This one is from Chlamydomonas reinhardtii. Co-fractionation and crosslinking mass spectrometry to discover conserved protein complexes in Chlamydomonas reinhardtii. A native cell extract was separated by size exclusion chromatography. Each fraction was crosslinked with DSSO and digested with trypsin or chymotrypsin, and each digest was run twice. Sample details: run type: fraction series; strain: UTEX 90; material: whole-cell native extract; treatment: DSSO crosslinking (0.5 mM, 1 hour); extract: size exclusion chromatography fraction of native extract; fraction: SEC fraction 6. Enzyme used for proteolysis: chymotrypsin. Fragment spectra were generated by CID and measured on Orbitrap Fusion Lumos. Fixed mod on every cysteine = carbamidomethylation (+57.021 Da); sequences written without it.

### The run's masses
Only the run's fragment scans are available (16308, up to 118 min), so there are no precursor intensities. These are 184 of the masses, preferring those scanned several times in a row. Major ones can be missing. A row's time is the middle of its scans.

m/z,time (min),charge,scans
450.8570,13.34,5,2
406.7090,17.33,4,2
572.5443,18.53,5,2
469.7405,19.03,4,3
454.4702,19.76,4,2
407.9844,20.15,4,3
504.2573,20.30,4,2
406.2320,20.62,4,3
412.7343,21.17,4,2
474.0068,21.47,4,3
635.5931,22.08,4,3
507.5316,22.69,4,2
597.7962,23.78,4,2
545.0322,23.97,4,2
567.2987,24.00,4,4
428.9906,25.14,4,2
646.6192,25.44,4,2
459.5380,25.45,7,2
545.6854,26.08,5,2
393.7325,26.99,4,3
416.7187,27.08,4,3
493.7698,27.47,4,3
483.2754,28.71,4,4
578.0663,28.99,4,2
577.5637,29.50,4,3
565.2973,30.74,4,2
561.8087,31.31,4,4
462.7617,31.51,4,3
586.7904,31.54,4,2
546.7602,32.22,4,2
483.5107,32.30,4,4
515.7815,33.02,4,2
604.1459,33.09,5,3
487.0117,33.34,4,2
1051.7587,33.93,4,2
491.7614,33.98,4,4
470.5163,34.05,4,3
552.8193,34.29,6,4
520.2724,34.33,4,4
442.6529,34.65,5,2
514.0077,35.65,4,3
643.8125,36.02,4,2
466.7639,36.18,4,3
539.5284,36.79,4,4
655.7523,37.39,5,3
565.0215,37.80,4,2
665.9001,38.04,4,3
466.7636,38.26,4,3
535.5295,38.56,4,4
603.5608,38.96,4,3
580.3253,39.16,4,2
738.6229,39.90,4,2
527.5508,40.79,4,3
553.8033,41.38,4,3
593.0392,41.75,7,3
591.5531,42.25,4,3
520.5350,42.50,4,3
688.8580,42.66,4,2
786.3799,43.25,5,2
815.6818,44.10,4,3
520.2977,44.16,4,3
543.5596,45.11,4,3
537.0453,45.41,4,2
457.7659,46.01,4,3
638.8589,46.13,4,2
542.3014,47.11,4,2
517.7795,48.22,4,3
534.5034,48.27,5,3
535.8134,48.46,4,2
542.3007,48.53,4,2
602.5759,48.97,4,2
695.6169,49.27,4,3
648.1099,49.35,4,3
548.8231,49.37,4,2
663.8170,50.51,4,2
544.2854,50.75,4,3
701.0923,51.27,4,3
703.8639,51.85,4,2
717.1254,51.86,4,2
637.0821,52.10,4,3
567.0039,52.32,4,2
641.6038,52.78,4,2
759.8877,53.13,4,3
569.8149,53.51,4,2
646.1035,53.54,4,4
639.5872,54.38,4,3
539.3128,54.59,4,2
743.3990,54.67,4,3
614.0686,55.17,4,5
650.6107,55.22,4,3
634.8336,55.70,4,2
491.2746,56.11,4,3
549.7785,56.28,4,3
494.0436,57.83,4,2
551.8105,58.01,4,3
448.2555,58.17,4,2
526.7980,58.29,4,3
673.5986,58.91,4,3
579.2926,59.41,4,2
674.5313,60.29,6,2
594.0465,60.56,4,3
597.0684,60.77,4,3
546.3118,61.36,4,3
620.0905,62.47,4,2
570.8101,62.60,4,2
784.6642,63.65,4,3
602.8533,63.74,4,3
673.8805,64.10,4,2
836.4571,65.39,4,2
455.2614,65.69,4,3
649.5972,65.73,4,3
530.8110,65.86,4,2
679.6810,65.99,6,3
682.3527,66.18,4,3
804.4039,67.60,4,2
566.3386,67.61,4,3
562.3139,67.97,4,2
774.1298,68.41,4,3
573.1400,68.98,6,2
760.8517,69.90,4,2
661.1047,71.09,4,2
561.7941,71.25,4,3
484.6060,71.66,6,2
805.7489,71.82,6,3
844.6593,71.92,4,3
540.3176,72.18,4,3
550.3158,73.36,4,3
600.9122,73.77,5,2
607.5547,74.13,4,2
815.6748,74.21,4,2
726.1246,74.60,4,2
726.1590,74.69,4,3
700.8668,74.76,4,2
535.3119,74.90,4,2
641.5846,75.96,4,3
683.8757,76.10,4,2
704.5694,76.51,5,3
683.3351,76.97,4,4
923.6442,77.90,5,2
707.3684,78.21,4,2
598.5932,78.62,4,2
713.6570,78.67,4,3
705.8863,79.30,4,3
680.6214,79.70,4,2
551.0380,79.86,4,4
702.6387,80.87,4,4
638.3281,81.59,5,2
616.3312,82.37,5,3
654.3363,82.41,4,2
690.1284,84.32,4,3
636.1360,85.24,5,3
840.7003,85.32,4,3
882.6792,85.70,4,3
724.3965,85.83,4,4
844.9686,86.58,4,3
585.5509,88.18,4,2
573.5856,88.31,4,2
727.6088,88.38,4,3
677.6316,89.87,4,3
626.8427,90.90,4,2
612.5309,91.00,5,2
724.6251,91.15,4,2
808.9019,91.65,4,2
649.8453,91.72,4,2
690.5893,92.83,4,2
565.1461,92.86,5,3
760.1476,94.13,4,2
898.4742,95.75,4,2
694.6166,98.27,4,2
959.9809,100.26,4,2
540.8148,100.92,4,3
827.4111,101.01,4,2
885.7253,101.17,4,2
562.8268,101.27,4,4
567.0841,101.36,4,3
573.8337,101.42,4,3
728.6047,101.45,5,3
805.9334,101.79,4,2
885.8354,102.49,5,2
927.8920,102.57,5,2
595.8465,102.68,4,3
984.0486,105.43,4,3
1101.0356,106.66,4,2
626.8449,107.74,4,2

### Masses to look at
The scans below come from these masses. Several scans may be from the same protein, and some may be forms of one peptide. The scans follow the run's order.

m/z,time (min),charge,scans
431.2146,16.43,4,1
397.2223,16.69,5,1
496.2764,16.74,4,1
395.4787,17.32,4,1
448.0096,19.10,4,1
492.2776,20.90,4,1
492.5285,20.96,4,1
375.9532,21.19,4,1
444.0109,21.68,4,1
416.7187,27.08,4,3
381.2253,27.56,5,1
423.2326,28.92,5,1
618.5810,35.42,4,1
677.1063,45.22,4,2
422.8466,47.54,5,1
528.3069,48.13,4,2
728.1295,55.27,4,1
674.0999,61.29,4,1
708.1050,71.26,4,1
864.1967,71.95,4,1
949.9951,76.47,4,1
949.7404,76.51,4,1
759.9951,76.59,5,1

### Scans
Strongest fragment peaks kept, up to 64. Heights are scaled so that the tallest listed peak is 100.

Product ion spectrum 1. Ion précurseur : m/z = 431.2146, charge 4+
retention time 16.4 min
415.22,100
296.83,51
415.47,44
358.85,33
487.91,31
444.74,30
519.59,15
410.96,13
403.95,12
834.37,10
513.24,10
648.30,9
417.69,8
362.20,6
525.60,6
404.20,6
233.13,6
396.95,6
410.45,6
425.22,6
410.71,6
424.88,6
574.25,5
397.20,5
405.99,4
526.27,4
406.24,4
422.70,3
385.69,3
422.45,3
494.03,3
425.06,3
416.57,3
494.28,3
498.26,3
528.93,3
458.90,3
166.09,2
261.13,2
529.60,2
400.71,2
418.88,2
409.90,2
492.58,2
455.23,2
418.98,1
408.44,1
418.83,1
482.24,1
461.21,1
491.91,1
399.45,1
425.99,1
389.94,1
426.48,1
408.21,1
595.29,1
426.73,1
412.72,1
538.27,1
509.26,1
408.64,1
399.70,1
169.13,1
Fragment assignments: y1+ 166.09 | a2+ 233.13 | b2+ 261.13 | y7+++ 296.83 | y9+++ 358.85 | y10+++ 397.20 | p-CH4SO++++ 415.22 | p-CH4SO++++ iso1 415.47 | b8++ 417.69 | y7++ 444.74 | y12+++ 458.90 | y13+++ 487.91 | b14+++ 519.59 | y14+++ 525.60 | y10++ 595.29 | b6+ 648.30 | b8+ 834.37
Proposed sequence: M(ox)ISGKDADTRRTAHF - 0.99
Protein: Pherophorin domain-containing protein (CHLRE_10g452250v5, A8I011)

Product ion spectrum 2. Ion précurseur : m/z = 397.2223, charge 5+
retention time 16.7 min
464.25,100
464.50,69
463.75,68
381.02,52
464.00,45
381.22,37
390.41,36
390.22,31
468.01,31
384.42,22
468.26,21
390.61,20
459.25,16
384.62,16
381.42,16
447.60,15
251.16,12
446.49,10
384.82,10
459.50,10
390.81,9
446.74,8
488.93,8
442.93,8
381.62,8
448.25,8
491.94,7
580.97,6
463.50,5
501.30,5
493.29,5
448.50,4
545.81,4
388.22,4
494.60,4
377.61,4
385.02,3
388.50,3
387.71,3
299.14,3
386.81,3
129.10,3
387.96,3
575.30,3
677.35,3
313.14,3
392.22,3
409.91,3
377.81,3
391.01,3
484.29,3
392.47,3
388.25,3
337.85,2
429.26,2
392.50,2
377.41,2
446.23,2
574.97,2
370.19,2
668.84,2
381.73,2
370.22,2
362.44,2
Fragment assignments: y5++ 251.16 | b6-NH3++ 313.14 | p-CH4SO^5 384.42 | p-CH4SO^5 iso1 384.62 | p-CH4SO^5 iso2 384.82 | p-CH4SO^5 iso3 385.02 | y11+++ 409.91 | y8++ 429.26 | y12+++ 447.60 | y13+++ 493.29 | b13+++ 494.60 | y5+ 501.30 | b16+++ 574.97 | b16+++ iso1 575.30 | b12-NH3++ 668.84 | b12++ 677.35
Proposed sequence: KAGM(ox)THIVRDVEKPGSKL - 0.90
Protein: Uncharacterized protein (CHLRE_10g417700v5, A8ID84)

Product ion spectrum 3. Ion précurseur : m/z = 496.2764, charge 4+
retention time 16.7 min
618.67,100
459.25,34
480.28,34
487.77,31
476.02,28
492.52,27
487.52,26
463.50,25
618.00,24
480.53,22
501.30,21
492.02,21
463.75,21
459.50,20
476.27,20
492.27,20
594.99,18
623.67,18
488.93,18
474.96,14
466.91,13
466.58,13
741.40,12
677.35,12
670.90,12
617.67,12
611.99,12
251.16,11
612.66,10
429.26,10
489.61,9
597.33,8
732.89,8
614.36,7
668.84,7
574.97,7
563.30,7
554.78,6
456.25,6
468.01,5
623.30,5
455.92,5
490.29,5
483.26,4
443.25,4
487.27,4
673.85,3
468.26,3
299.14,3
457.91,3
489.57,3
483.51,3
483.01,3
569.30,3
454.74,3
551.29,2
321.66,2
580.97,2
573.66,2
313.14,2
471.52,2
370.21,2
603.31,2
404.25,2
The same neutral mass as scan 2, at another charge and at about the same time. Shared peaks include scan 2's b12++, b16+++, y5+, y5++ and y8++.
Fragment assignments: y5++ 251.16 | b6-NH3++ 313.14 | b6++ 321.66 | int(KPGS) 370.21 | y4+ 404.25 | y8++ 429.26 | p-CH4SO++++ 480.28 | p-CH4SO++++ iso1 480.53 | p-NH3++++ 492.02 | p-NH3++++ iso1 492.27 | p-NH3++++ iso2 492.52 | y5+ 501.30 | b10-NH3++ 554.78 | b10++ 563.30 | b16+++ 574.97 | y16+++ 594.99 | y11++ 614.36 | b17+++ 617.67 | b17+++ iso1 618.00 | y17+++ 618.67 | b12-NH3++ 668.84 | y12++ 670.90 | b12++ 677.35 | b13-NH3++ 732.89 | b13++ 741.40
Proposed sequence: KAGM(ox)THIVRDVEKPGSKL - 0.99
Protein: Uncharacterized protein (CHLRE_10g417700v5, A8ID84)

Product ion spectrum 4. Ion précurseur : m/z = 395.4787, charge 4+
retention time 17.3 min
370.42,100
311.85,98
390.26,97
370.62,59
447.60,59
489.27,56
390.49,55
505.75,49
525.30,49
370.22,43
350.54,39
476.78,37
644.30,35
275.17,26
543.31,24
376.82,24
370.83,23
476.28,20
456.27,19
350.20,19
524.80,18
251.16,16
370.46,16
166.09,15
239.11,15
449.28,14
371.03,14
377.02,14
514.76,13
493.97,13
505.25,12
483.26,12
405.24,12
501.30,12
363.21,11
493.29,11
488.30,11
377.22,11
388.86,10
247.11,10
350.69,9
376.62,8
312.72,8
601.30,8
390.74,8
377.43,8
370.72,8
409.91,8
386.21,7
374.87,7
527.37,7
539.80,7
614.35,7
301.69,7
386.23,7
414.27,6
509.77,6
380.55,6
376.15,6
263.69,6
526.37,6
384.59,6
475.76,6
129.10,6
Relative to scan 2, this peptide measures about 403.19 Da lighter. Recurring here: that scan's y5+, y5++, y11+++, y12+++ and y13+++. Moved by the same mass, divided by the ion's charge: scan 2's b12++ to 475.76 (b8++ here).
Fragment assignments: b2+ 239.11 | y5++ 251.16 | y7-H2O++ 370.72 | y11+++ 409.91 | y12+++ 447.60 | b8++ 475.76 | y13+++ 493.29 | y5+ 501.30 | b9++ 539.80 | y11++ 614.35
Proposed sequence: THIVRDVEKPGSKL - 0.65
Protein: Uncharacterized protein (CHLRE_10g417700v5, A8ID84), if the peptide is right

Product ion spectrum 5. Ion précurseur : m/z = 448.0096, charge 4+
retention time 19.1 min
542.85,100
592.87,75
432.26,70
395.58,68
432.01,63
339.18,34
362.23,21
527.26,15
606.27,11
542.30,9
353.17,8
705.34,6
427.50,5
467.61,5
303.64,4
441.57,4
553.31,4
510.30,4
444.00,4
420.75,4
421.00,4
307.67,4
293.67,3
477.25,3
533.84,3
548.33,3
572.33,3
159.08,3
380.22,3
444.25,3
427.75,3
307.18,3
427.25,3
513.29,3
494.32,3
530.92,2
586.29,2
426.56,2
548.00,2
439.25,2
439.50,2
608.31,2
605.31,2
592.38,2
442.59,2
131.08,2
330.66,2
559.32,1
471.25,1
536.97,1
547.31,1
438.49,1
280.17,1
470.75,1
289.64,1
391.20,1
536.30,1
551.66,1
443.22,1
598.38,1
Fragment assignments: b5++ 303.64 | b6++ 353.17 | y10+++ 362.23 | p-CH4SO++++ 432.01 | p-CH4SO++++ iso1 432.26 | y13+++ 467.61 | y9++ 494.32 | y14+++ 510.30 | y10-H2O++ 533.84 | y10++ 542.85 | y15+++ 548.00 | y15+++ iso1 548.33 | b15+++ 553.31 | y11++ 592.38 | b5+ 606.27 | b6+ 705.34
Proposed sequence: M(ox)IKGCVPGTKKRAITL - 0.90
Protein: Uncharacterized protein (CHLRE_10g417700v5, A8ID84)

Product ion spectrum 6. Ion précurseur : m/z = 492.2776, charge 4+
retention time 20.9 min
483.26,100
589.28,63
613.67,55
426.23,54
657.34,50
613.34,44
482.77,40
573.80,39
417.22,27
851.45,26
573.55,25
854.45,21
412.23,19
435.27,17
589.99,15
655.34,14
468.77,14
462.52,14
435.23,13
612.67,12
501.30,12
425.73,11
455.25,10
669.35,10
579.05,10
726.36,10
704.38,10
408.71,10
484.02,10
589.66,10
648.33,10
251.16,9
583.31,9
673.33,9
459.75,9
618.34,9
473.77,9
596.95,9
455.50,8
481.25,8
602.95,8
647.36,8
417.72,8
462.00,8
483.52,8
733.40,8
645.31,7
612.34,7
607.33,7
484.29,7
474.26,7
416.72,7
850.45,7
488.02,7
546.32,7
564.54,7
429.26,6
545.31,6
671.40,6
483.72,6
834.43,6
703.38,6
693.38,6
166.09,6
Against scan 2, this peptide measures about 15.99 Da lighter. The peaks in common include that scan's y5+, y5++ and y8++. Shifted by that mass, divided by the ion's charge: that scan's b12++ to 669.35.
Fragment assignments: y5++ 251.16 | y8++ 429.26 | p-NH3++++ 488.02 | y5+ 501.30 | y16+++ 589.66 | y16+++ iso1 589.99 | b17+++ 612.34 | b17+++ iso1 612.67 | y17+++ 613.34 | y17+++ iso1 613.67 | b12++ 669.35 | b13++ 733.40
Proposed sequence: KAGMTHIVRDVEKPGSKL - 0.90
Protein: Uncharacterized protein (CHLRE_10g417700v5, A8ID84)

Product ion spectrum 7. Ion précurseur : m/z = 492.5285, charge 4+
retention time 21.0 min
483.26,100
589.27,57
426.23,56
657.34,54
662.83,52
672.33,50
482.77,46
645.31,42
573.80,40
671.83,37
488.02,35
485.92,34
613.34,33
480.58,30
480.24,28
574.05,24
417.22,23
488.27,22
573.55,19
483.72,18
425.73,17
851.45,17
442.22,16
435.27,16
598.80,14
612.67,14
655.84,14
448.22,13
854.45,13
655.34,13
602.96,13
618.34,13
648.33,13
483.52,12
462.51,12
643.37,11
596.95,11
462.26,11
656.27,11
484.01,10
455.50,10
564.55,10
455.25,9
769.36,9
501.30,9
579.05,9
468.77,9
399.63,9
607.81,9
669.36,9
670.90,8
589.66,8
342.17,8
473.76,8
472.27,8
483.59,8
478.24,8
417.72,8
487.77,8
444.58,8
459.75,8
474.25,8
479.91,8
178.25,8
Fragment assignments: p-NH3++++ 488.02 | p-NH3++++ iso1 488.27 | y5+ 501.30 | y16+++ 589.66 | y17+++ 613.34 | b12++ 669.36 | y12++ 670.90
Proposed sequence: KAGMTHIVRDVEKPGSKL selected as M+1 - 0.50
Protein: Uncharacterized protein (CHLRE_10g417700v5, A8ID84), if the peptide is right

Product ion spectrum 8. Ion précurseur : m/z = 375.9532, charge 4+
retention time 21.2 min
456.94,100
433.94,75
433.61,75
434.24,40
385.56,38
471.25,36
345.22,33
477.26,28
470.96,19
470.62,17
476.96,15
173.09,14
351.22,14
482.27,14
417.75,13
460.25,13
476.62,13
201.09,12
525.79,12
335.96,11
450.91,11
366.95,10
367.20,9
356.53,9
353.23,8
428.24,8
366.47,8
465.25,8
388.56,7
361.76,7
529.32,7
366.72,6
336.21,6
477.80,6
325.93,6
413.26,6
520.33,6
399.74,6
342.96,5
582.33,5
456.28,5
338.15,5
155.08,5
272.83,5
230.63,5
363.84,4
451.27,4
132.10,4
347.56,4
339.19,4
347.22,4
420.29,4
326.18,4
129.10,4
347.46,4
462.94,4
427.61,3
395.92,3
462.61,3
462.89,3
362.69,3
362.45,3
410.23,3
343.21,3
Fragment assignments: a2+ 173.09 | b2+ 201.09 | y10++++ 325.93 | y10++++ iso1 326.18 | b3+ 338.15 | y5++ 353.23 | y9+++ 388.56 | y6++ 417.75 | y10+++ 434.24 | y11+++ 477.26 | y7++ 482.27 | y8++ 525.79 | y9++ 582.33
Proposed sequence: AEHLSEEVKRRF - 0.99
Protein: Uncharacterized protein (CHLRE_10g417700v5, A8ID84)

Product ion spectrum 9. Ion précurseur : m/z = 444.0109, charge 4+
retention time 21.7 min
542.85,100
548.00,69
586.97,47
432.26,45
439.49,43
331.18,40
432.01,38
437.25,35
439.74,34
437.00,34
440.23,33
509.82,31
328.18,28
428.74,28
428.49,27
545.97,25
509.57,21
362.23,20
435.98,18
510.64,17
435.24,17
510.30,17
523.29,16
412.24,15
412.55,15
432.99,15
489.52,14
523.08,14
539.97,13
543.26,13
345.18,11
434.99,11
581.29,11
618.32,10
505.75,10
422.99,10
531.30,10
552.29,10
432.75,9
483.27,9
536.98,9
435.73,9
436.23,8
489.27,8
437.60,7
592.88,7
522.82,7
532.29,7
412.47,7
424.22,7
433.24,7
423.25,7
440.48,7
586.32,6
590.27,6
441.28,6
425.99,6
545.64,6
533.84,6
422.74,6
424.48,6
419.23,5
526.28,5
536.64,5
Compared with scan 5, this peptide measures about 15.99 Da lighter. Recurring here: scan 5's y10++, y10+++, y14+++ and y15+++. Shifted by that mass, divided by the ion's charge: that scan's b5+ to 590.27, b6++ to 345.18.
Fragment assignments: b6++ 345.18 | y10+++ 362.23 | b4-H2O+ 412.24 | y14+++ 510.30 | y14+++ iso1 510.64 | y10-H2O++ 533.84 | y10++ 542.85 | y15+++ 548.00 | b5+ 590.27
Proposed sequence: MIKGCVPGTKKRAITL - 0.85
Protein: Uncharacterized protein (CHLRE_10g417700v5, A8ID84)

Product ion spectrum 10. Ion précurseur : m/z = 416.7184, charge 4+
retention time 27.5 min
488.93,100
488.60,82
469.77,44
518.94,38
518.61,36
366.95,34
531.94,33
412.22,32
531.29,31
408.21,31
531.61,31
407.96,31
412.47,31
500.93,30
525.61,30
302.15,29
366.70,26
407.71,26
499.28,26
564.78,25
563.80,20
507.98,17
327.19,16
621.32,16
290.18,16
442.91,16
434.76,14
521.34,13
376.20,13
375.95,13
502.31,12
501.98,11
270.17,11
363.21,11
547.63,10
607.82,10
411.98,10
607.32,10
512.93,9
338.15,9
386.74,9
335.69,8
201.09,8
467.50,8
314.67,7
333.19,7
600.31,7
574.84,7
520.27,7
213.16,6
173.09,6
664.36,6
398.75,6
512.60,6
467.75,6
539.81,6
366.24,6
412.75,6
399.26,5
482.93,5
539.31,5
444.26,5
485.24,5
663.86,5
Compared with scan 8, this peptide measures about 163.06 Da heavier. Shared peaks include that scan's b2+ and b3+. Moved by the same mass, divided by the ion's charge: that scan's y5++ to 434.76 (y6++ here), y6++ to 499.28 (y7++ here), y7++ to 563.80 (y8++ here), y8++ to 607.32 (y9++ here), y9++ to 663.86 (y10++ here).
Fragment assignments: a2+ 173.09 | b2+ 201.09 | y6+++ 290.18 | y7+++ 333.19 | b3+ 338.15 | y11++++ 366.70 | y11++++ iso1 366.95 | y8+++ 376.20 | p-H2O++++ 412.22 | p-NH3++++ 412.47 | y6++ 434.76 | y10+++ 442.91 | y11+++ 488.60 | y11+++ iso1 488.93 | y7++ 499.28 | y12+++ 531.61 | y12+++ iso1 531.94 | y8++ 563.80 | y9++ 607.32 | y9++ iso1 607.82 | y10++ 663.86 | y10++ iso1 664.36
Proposed sequence: AEHLSEEVKRRFY - 0.99
Protein: Uncharacterized protein (CHLRE_10g417700v5, A8ID84)

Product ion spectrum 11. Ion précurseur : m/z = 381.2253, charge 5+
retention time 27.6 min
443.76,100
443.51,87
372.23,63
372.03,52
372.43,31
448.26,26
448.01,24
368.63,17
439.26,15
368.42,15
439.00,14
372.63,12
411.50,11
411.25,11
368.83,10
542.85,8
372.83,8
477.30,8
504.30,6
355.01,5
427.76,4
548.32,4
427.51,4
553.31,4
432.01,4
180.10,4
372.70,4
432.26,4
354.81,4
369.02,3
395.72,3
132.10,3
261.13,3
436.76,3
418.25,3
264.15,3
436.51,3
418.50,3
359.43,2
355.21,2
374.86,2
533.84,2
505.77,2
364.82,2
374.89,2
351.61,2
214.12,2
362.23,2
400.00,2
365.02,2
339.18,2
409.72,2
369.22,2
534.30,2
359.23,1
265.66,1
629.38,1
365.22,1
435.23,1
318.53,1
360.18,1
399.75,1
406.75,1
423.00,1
Relative to scan 5, this peptide measures about 113.08 Da heavier. The peaks in common include scan 5's y10++ and y10+++. Shifted by that mass, divided by the ion's charge: scan 5's b5++ to 360.18 (b6++ here), b6++ to 409.72 (b7++ here).
Fragment assignments: y1+ 132.10 | b2+ 261.13 | b6++ 360.18 | y10+++ 362.23 | p-CH4SO^5 368.42 | p-CH4SO^5 iso1 368.63 | p-CH4SO^5 iso2 368.83 | p-CH4SO^5 iso3 369.02 | b7++ 409.72 | y10-H2O++ 533.84 | y10++ 542.85
Proposed sequence: LM(ox)IKGCVPGTKKRAITL - 0.85
Protein: Uncharacterized protein (CHLRE_10g417700v5, A8ID84)

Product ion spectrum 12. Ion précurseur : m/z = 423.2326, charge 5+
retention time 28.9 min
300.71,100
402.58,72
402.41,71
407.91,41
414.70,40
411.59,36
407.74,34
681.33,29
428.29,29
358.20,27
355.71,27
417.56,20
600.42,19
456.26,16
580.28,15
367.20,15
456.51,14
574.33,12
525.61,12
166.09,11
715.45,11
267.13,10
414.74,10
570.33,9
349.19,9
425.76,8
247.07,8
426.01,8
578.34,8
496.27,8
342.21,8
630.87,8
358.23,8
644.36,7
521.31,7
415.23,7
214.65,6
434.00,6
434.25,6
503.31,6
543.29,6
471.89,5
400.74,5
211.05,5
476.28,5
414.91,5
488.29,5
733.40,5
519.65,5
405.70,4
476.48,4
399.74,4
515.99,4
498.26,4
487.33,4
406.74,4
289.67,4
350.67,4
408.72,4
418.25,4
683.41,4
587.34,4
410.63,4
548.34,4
Fragment assignments: none
Proposed sequence: no reliable match

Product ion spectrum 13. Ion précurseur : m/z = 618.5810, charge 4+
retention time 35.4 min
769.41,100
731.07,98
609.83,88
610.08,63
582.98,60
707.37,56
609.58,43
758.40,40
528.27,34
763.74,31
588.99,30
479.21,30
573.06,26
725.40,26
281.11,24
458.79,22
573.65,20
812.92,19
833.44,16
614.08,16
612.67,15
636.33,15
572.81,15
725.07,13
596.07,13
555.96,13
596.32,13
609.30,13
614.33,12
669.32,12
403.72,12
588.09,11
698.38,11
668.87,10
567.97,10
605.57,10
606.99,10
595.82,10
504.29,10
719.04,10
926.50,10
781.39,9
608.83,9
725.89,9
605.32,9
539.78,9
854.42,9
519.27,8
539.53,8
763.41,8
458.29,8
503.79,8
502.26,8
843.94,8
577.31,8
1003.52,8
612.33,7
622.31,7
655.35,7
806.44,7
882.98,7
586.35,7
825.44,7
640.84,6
Fragment assignments: y2+ 281.11 | y7++ 403.72 | y10-H2O++ 502.26 | b16+++ 555.96 | b17+++ 588.99 | b18+++ 612.67 | p-H2O++++ 614.08 | p-NH3++++ 614.33 | y5+ 636.33 | b19+++ 655.35 | b12++ 668.87 | y6+ 707.37 | b21+++ 731.07 | b22+++ 769.41 | y7+ 806.44 | b16++ 833.44 | b17++ 882.98 | y10-H2O+ 1003.52
Proposed sequence: GVKKAHLM(ox)EVQVNGGTVAQKVDF - 0.90
Protein: Uncharacterized protein (CHLRE_10g417700v5, A8ID84)

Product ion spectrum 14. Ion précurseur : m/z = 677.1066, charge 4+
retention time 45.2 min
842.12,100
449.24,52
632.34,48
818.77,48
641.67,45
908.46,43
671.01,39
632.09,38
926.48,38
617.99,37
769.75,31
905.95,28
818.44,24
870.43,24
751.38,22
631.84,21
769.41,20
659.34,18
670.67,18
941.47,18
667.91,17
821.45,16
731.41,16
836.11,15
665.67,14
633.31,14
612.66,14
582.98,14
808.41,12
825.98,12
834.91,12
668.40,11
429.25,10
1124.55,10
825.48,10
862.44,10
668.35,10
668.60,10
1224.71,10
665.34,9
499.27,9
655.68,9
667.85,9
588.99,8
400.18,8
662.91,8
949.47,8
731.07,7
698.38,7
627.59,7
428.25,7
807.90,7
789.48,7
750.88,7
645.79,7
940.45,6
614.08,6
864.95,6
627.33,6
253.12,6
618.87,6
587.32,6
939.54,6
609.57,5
Against scan 13, this peptide measures about 234.10 Da heavier. Recurring here: that scan's b17+++, b18+++, b21+++ and b22+++. Moved by the same mass: scan 13's y5+ to 870.43 (y7+ here), y6+ to 941.47 (y8+ here).
Fragment assignments: y2+ 253.12 | y3+ 400.18 | b17+++ 588.99 | b18+++ 612.66 | b21+++ 731.07 | b21+++ iso1 731.41 | b22+++ 769.41 | b22+++ iso1 769.75 | b23+++ 818.44 | b23+++ iso1 818.77 | b24+++ 842.12 | y7+ 870.43 | y8+ 941.47 | y10-NH3+ 1124.55
Proposed sequence: GVKKAHLM(ox)EVQVNGGTVAQKVDFAY - 0.90
Protein: Uncharacterized protein (CHLRE_10g417700v5, A8ID84)

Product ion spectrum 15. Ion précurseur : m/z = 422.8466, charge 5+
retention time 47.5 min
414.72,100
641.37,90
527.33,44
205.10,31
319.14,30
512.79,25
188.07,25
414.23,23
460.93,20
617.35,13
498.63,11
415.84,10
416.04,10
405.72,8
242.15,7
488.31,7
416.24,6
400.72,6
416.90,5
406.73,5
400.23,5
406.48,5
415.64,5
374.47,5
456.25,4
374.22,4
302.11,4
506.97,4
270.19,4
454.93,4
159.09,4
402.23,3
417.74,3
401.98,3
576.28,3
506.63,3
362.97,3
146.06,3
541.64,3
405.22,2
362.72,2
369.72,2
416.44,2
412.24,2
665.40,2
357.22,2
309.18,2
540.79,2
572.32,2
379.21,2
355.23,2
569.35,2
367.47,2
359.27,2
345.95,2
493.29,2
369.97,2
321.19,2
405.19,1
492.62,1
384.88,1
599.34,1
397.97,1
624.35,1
Fragment assignments: y5++ 309.18 | y3+ 359.27 | b12+++ 460.93 | y4+ 488.31 | b13+++ 498.63 | b14+++ 541.64 | y5-H2O+ 599.34 | y5+ 617.35
Proposed sequence: RRSLLPQTSRNALEEVKL - 0.60
Protein: Uncharacterized protein (CHLRE_10g417700v5, A8ID84), if the peptide is right

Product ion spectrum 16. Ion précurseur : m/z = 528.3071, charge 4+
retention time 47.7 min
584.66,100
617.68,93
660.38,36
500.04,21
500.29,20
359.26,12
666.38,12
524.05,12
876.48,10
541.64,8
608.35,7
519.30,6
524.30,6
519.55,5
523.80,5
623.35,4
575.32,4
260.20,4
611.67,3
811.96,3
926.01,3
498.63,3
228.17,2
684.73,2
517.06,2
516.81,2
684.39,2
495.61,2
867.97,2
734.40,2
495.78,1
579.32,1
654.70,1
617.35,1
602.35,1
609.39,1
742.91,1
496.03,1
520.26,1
Fragment assignments: int(VK) 228.17 | y2+ 260.20 | y3+ 359.26 | y13+++ 495.61 | b13+++ 498.63 | p-H2O++++ 523.80 | p-NH3++++ 524.05 | p-NH3++++ iso1 524.30 | b14+++ 541.64 | b15+++ 584.66 | b5-NH3+ 609.39 | y5+ 617.35 | b16+++ 617.68 | b17+++ 660.38 | y13++ 742.91 | b14++ 811.96 | b15-NH3++ 867.97 | b15++ 876.48 | b16++ 926.01
Proposed sequence: RRSLLPQTSRNALEEVKL - 0.90
Protein: Uncharacterized protein (CHLRE_10g417700v5, A8ID84)

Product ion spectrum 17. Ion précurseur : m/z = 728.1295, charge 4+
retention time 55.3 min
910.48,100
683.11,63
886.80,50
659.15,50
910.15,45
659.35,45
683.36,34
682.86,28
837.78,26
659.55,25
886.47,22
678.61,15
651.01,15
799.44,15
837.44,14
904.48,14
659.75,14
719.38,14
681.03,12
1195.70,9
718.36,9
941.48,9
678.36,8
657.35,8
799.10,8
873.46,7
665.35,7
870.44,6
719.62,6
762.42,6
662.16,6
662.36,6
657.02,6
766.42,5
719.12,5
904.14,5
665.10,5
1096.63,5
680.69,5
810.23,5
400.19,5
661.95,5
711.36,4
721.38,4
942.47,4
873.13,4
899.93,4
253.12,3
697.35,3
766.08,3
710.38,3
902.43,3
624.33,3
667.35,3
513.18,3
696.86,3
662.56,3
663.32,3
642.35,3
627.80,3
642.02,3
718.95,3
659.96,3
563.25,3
Against scan 14, this peptide measures about 204.09 Da heavier. The peaks in common include scan 14's y2+, y3+, y7+ and y8+. Moved by the same mass, divided by the ion's charge: that scan's b17+++ to 657.02 (b19+++ here), b18+++ to 680.69 (b20+++ here), b21+++ to 799.10 (b23+++ here), b22+++ to 837.44 (b24+++ here), b23+++ to 886.47 (b25+++ here).
Fragment assignments: y2+ 253.12 | y3+ 400.19 | b19+++ 657.02 | b12++ 657.35 | b20+++ 680.69 | b13++ 721.38 | b22+++ 766.08 | b22+++ iso1 766.42 | b23+++ 799.10 | b23+++ iso1 799.44 | b24+++ 837.44 | b24+++ iso1 837.78 | y7+ 870.44 | b25+++ 886.47 | b25+++ iso1 886.80 | b26+++ 910.15 | b26+++ iso1 910.48 | y8+ 941.48
Proposed sequence: GFGVKKAHLM(ox)EVQVNGGTVAQKVDFAY - 0.90
Protein: Uncharacterized protein (CHLRE_10g417700v5, A8ID84)

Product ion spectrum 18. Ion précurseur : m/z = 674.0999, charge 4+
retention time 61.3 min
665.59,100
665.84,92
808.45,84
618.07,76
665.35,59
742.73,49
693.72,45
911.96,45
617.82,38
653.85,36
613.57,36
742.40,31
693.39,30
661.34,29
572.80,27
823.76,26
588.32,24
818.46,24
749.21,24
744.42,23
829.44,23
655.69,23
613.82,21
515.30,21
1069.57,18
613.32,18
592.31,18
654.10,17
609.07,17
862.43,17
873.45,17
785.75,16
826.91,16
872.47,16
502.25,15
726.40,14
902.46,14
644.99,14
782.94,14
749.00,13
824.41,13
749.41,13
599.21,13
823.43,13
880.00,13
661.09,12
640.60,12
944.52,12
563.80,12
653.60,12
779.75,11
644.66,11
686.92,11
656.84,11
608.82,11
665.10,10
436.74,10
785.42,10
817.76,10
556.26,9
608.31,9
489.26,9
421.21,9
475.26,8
Fragment assignments: y7++ 436.74 | y3+ 489.26 | y4+ 588.32 | b5-NH3+ 599.21 | y22++++ 617.82 | y22++++ iso1 618.07 | y18+++ 655.69 | y19+++ 693.39 | y19+++ iso1 693.72 | y13++ 726.40 | y20+++ 742.40 | y20+++ iso1 742.73 | y6+ 744.42 | y14++ 782.94 | y21+++ 785.42 | y21+++ iso1 785.75 | y15++ 818.46 | y22+++ 823.43 | y22+++ iso1 823.76 | b15-H2O++ 824.41 | y7+ 872.47 | b17-H2O++ 902.46
Proposed sequence: QPNEM(ox)IDTIAITKGHGVQGVVQRW - 0.99
Protein: Uncharacterized protein (CHLRE_10g417700v5, A8ID84)

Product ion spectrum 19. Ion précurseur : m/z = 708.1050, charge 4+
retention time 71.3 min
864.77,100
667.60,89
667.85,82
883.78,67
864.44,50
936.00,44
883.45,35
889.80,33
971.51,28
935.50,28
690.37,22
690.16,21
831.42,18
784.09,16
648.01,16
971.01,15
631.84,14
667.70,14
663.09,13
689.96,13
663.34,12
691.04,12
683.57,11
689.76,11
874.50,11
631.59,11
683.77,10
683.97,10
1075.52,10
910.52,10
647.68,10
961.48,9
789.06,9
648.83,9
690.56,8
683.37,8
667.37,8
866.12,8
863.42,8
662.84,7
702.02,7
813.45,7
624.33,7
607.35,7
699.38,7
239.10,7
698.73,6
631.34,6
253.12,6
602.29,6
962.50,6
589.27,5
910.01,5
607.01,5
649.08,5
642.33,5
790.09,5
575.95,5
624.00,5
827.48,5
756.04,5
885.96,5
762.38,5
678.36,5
Fragment assignments: y2+ 239.10 | b14+++ 575.95 | b22+++ 831.42 | b14++ 863.42 | b23+++ 864.44 | b23+++ iso1 864.77 | b24+++ 883.45 | b24+++ iso1 883.78
Proposed sequence: HKKETCEPVTIIECPPM(ox)VVVGAVGY - 0.60
Protein: Uncharacterized protein (CHLRE_10g417700v5, A8ID84), if the peptide is right

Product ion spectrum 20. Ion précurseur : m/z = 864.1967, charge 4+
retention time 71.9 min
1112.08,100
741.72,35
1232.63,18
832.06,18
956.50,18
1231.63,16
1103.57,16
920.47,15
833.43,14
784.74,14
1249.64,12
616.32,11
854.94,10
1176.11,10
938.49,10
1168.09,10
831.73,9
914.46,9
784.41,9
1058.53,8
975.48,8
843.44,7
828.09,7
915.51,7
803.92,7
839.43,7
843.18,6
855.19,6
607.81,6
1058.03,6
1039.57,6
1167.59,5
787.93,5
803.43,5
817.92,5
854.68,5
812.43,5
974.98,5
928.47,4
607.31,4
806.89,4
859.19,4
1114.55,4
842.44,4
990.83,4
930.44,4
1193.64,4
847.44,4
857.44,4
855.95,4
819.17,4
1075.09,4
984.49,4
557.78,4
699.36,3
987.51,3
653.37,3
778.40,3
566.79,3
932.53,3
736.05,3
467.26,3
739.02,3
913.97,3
Fragment assignments: b4-H2O+ 467.26 | b11-H2O++ 607.31 | b11-H2O++ iso1 607.81 | b11++ 616.32 | b6-H2O+ 653.37 | y21+++ 741.72 | y22+++ 784.41 | y22+++ iso1 784.74 | y16-NH3++ 803.43 | y23+++ 833.43 | b8-H2O+ 839.43 | b8+ 857.44 | y26+++ 928.47 | b9-H2O+ 938.49 | b9+ 956.50 | b10+ 1103.57 | y21++ 1112.08 | y22-NH3++ 1167.59 | y22-NH3++ iso1 1168.09 | y22++ 1176.11 | b11+ 1231.63 | b11+ iso1 1232.63 | y23++ 1249.64
Proposed sequence: EKQVSVDAVFQPNEM(ox)IDTIAITKGHGVQGVVQ - 0.60
Protein: Uncharacterized protein (CHLRE_10g417700v5, A8ID84), if the peptide is right

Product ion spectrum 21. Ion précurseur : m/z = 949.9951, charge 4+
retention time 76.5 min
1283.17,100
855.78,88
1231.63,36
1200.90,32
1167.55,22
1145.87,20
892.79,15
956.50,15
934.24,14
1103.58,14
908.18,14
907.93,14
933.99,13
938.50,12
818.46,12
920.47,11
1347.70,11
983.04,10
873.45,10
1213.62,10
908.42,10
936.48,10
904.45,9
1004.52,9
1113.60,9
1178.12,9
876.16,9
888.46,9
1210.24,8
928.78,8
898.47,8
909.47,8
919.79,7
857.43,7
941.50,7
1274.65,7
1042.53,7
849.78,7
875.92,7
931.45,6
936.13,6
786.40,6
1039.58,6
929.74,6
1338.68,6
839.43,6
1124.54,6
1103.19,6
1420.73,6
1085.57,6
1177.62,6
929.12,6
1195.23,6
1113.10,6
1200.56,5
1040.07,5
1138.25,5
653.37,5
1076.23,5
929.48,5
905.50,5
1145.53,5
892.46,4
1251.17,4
Fragment assignments: b6-H2O+ 653.37 | b7+ 786.40 | y15++ 818.46 | b8-H2O+ 839.43 | y23+++ 855.78 | b8+ 857.43 | y24+++ 898.47 | b16-NH3++ 907.93 | b9-H2O+ 938.50 | b9+ 956.50 | y18++ 983.04 | y19++ 1039.58 | y28+++ 1042.53 | b10-H2O+ 1085.57 | b10+ 1103.58 | y20++ 1113.10 | y20++ iso1 1113.60 | y21++ 1177.62 | y21++ iso1 1178.12 | b11-H2O+ 1213.62 | b11+ 1231.63 | y23-CH4SO++ 1251.17 | y23-NH3++ 1274.65 | y23++ 1283.17 | y24-NH3++ 1338.68 | y25++ 1420.73
Proposed sequence: EKQVSVDAVFQPNEM(ox)IDTIAITKGHGVQGVVQRW selected as M+1 - 0.90
Protein: Uncharacterized protein (CHLRE_10g417700v5, A8ID84)

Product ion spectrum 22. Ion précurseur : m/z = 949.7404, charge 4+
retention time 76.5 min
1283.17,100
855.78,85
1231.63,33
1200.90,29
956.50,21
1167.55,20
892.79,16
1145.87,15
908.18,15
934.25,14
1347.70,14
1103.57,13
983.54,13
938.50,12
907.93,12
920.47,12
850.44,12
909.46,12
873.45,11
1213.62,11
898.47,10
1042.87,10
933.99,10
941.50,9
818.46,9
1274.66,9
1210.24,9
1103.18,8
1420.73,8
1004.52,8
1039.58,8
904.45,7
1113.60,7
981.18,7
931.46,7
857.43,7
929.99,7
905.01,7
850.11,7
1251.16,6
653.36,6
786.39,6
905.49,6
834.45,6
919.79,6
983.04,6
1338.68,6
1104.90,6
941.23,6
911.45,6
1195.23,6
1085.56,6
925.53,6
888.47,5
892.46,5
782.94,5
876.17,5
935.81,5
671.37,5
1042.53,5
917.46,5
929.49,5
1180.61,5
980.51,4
Fragment assignments: b6-H2O+ 653.36 | b6+ 671.37 | y14++ 782.94 | y15++ 818.46 | y23+++ 855.78 | b8+ 857.43 | y24+++ 898.47 | b16-NH3++ 907.93 | y17++ 925.53 | b9-H2O+ 938.50 | b9+ 956.50 | y26+++ 980.51 | y18++ 983.04 | y18++ iso1 983.54 | y19++ 1039.58 | y28+++ 1042.53 | y28+++ iso1 1042.87 | b10-H2O+ 1085.56 | b10+ 1103.57 | b11-H2O+ 1213.62 | b11+ 1231.63 | y23-CH4SO++ 1251.16 | y23-NH3++ 1274.66 | y23++ 1283.17 | y24-NH3++ 1338.68 | y25++ 1420.73
Proposed sequence: EKQVSVDAVFQPNEM(ox)IDTIAITKGHGVQGVVQRW - 0.90
Protein: Uncharacterized protein (CHLRE_10g417700v5, A8ID84)

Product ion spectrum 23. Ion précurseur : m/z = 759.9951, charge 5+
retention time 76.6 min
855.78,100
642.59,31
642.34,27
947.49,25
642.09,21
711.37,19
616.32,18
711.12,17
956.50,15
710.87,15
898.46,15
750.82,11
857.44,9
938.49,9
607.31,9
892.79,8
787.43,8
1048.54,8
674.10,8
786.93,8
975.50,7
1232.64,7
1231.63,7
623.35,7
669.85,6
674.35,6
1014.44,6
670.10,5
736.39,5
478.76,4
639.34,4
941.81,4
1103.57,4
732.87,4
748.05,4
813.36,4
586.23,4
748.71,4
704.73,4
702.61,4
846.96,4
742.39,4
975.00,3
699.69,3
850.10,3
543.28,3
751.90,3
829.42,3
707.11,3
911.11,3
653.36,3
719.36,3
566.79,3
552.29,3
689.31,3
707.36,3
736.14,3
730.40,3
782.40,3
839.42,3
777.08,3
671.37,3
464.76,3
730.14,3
Same neutral mass as scan 22, in a different charge state and at about the same time. Recurring here: that scan's b6+, b8+, b9+, b10+, b11+, y23+++ and y24+++.
Fragment assignments: b9++ 478.76 | b10-H2O++ 543.28 | b10++ 552.29 | b11-H2O++ 607.31 | b11++ 616.32 | b6-H2O+ 653.36 | b6+ 671.37 | b8-H2O+ 839.42 | y23+++ 855.78 | b8+ 857.44 | y24+++ 898.46 | b9-H2O+ 938.49 | y25+++ 947.49 | b9+ 956.50 | b27+++ 975.50 | b10+ 1103.57 | b11+ 1231.63 | b11+ iso1 1232.64
Proposed sequence: EKQVSVDAVFQPNEM(ox)IDTIAITKGHGVQGVVQRW - 0.60
Protein: Uncharacterized protein (CHLRE_10g417700v5, A8ID84), if the peptide is right

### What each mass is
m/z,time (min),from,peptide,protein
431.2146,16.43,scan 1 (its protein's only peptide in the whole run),M(ox)ISGKDADTRRTAHF,Pherophorin domain-containing protein (A8I011) (rests on one peptide)
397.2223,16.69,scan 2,KAGM(ox)THIVRDVEKPGSKL,Uncharacterized protein (A8ID84)
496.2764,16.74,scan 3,KAGM(ox)THIVRDVEKPGSKL,Uncharacterized protein (A8ID84)
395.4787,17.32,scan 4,THIVRDVEKPGSKL (uncertain),"Uncharacterized protein (A8ID84), if the peptide is right"
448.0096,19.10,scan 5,M(ox)IKGCVPGTKKRAITL,Uncharacterized protein (A8ID84)
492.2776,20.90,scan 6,KAGMTHIVRDVEKPGSKL,Uncharacterized protein (A8ID84)
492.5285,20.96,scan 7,KAGMTHIVRDVEKPGSKL selected as M+1 (uncertain),"Uncharacterized protein (A8ID84), if the peptide is right"
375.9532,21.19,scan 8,AEHLSEEVKRRF,Uncharacterized protein (A8ID84)
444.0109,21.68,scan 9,MIKGCVPGTKKRAITL,Uncharacterized protein (A8ID84)
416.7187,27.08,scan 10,AEHLSEEVKRRFY,Uncharacterized protein (A8ID84)
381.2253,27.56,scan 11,LM(ox)IKGCVPGTKKRAITL,Uncharacterized protein (A8ID84)
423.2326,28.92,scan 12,unlabelled,-
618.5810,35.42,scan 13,GVKKAHLM(ox)EVQVNGGTVAQKVDF,Uncharacterized protein (A8ID84)
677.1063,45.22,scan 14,GVKKAHLM(ox)EVQVNGGTVAQKVDFAY,Uncharacterized protein (A8ID84)
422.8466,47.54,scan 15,RRSLLPQTSRNALEEVKL (uncertain),"Uncharacterized protein (A8ID84), if the peptide is right"
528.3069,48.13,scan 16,RRSLLPQTSRNALEEVKL,Uncharacterized protein (A8ID84)
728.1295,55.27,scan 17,GFGVKKAHLM(ox)EVQVNGGTVAQKVDFAY,Uncharacterized protein (A8ID84)
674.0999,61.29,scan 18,QPNEM(ox)IDTIAITKGHGVQGVVQRW,Uncharacterized protein (A8ID84)
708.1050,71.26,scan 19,HKKETCEPVTIIECPPM(ox)VVVGAVGY (uncertain),"Uncharacterized protein (A8ID84), if the peptide is right"
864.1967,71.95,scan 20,EKQVSVDAVFQPNEM(ox)IDTIAITKGHGVQGVVQ (uncertain),"Uncharacterized protein (A8ID84), if the peptide is right"
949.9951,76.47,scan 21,EKQVSVDAVFQPNEM(ox)IDTIAITKGHGVQGVVQRW selected as M+1,Uncharacterized protein (A8ID84)
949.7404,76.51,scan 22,EKQVSVDAVFQPNEM(ox)IDTIAITKGHGVQGVVQRW,Uncharacterized protein (A8ID84)
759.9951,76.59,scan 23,EKQVSVDAVFQPNEM(ox)IDTIAITKGHGVQGVVQRW (uncertain),"Uncharacterized protein (A8ID84), if the peptide is right"

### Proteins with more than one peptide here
- Scans 2, 3, 5, 6, 8, 9, 10, 11, 13, 14, 16, 17, 18, 21 and 22: 11 peptides of Uncharacterized protein (CHLRE_10g417700v5, A8ID84). These scans cover residues 50-67, 107-119, 170-196, 200-233 and 323-357 of its 386 residues. Scans 4, 7, 15, 19, 20 and 23 may belong here too.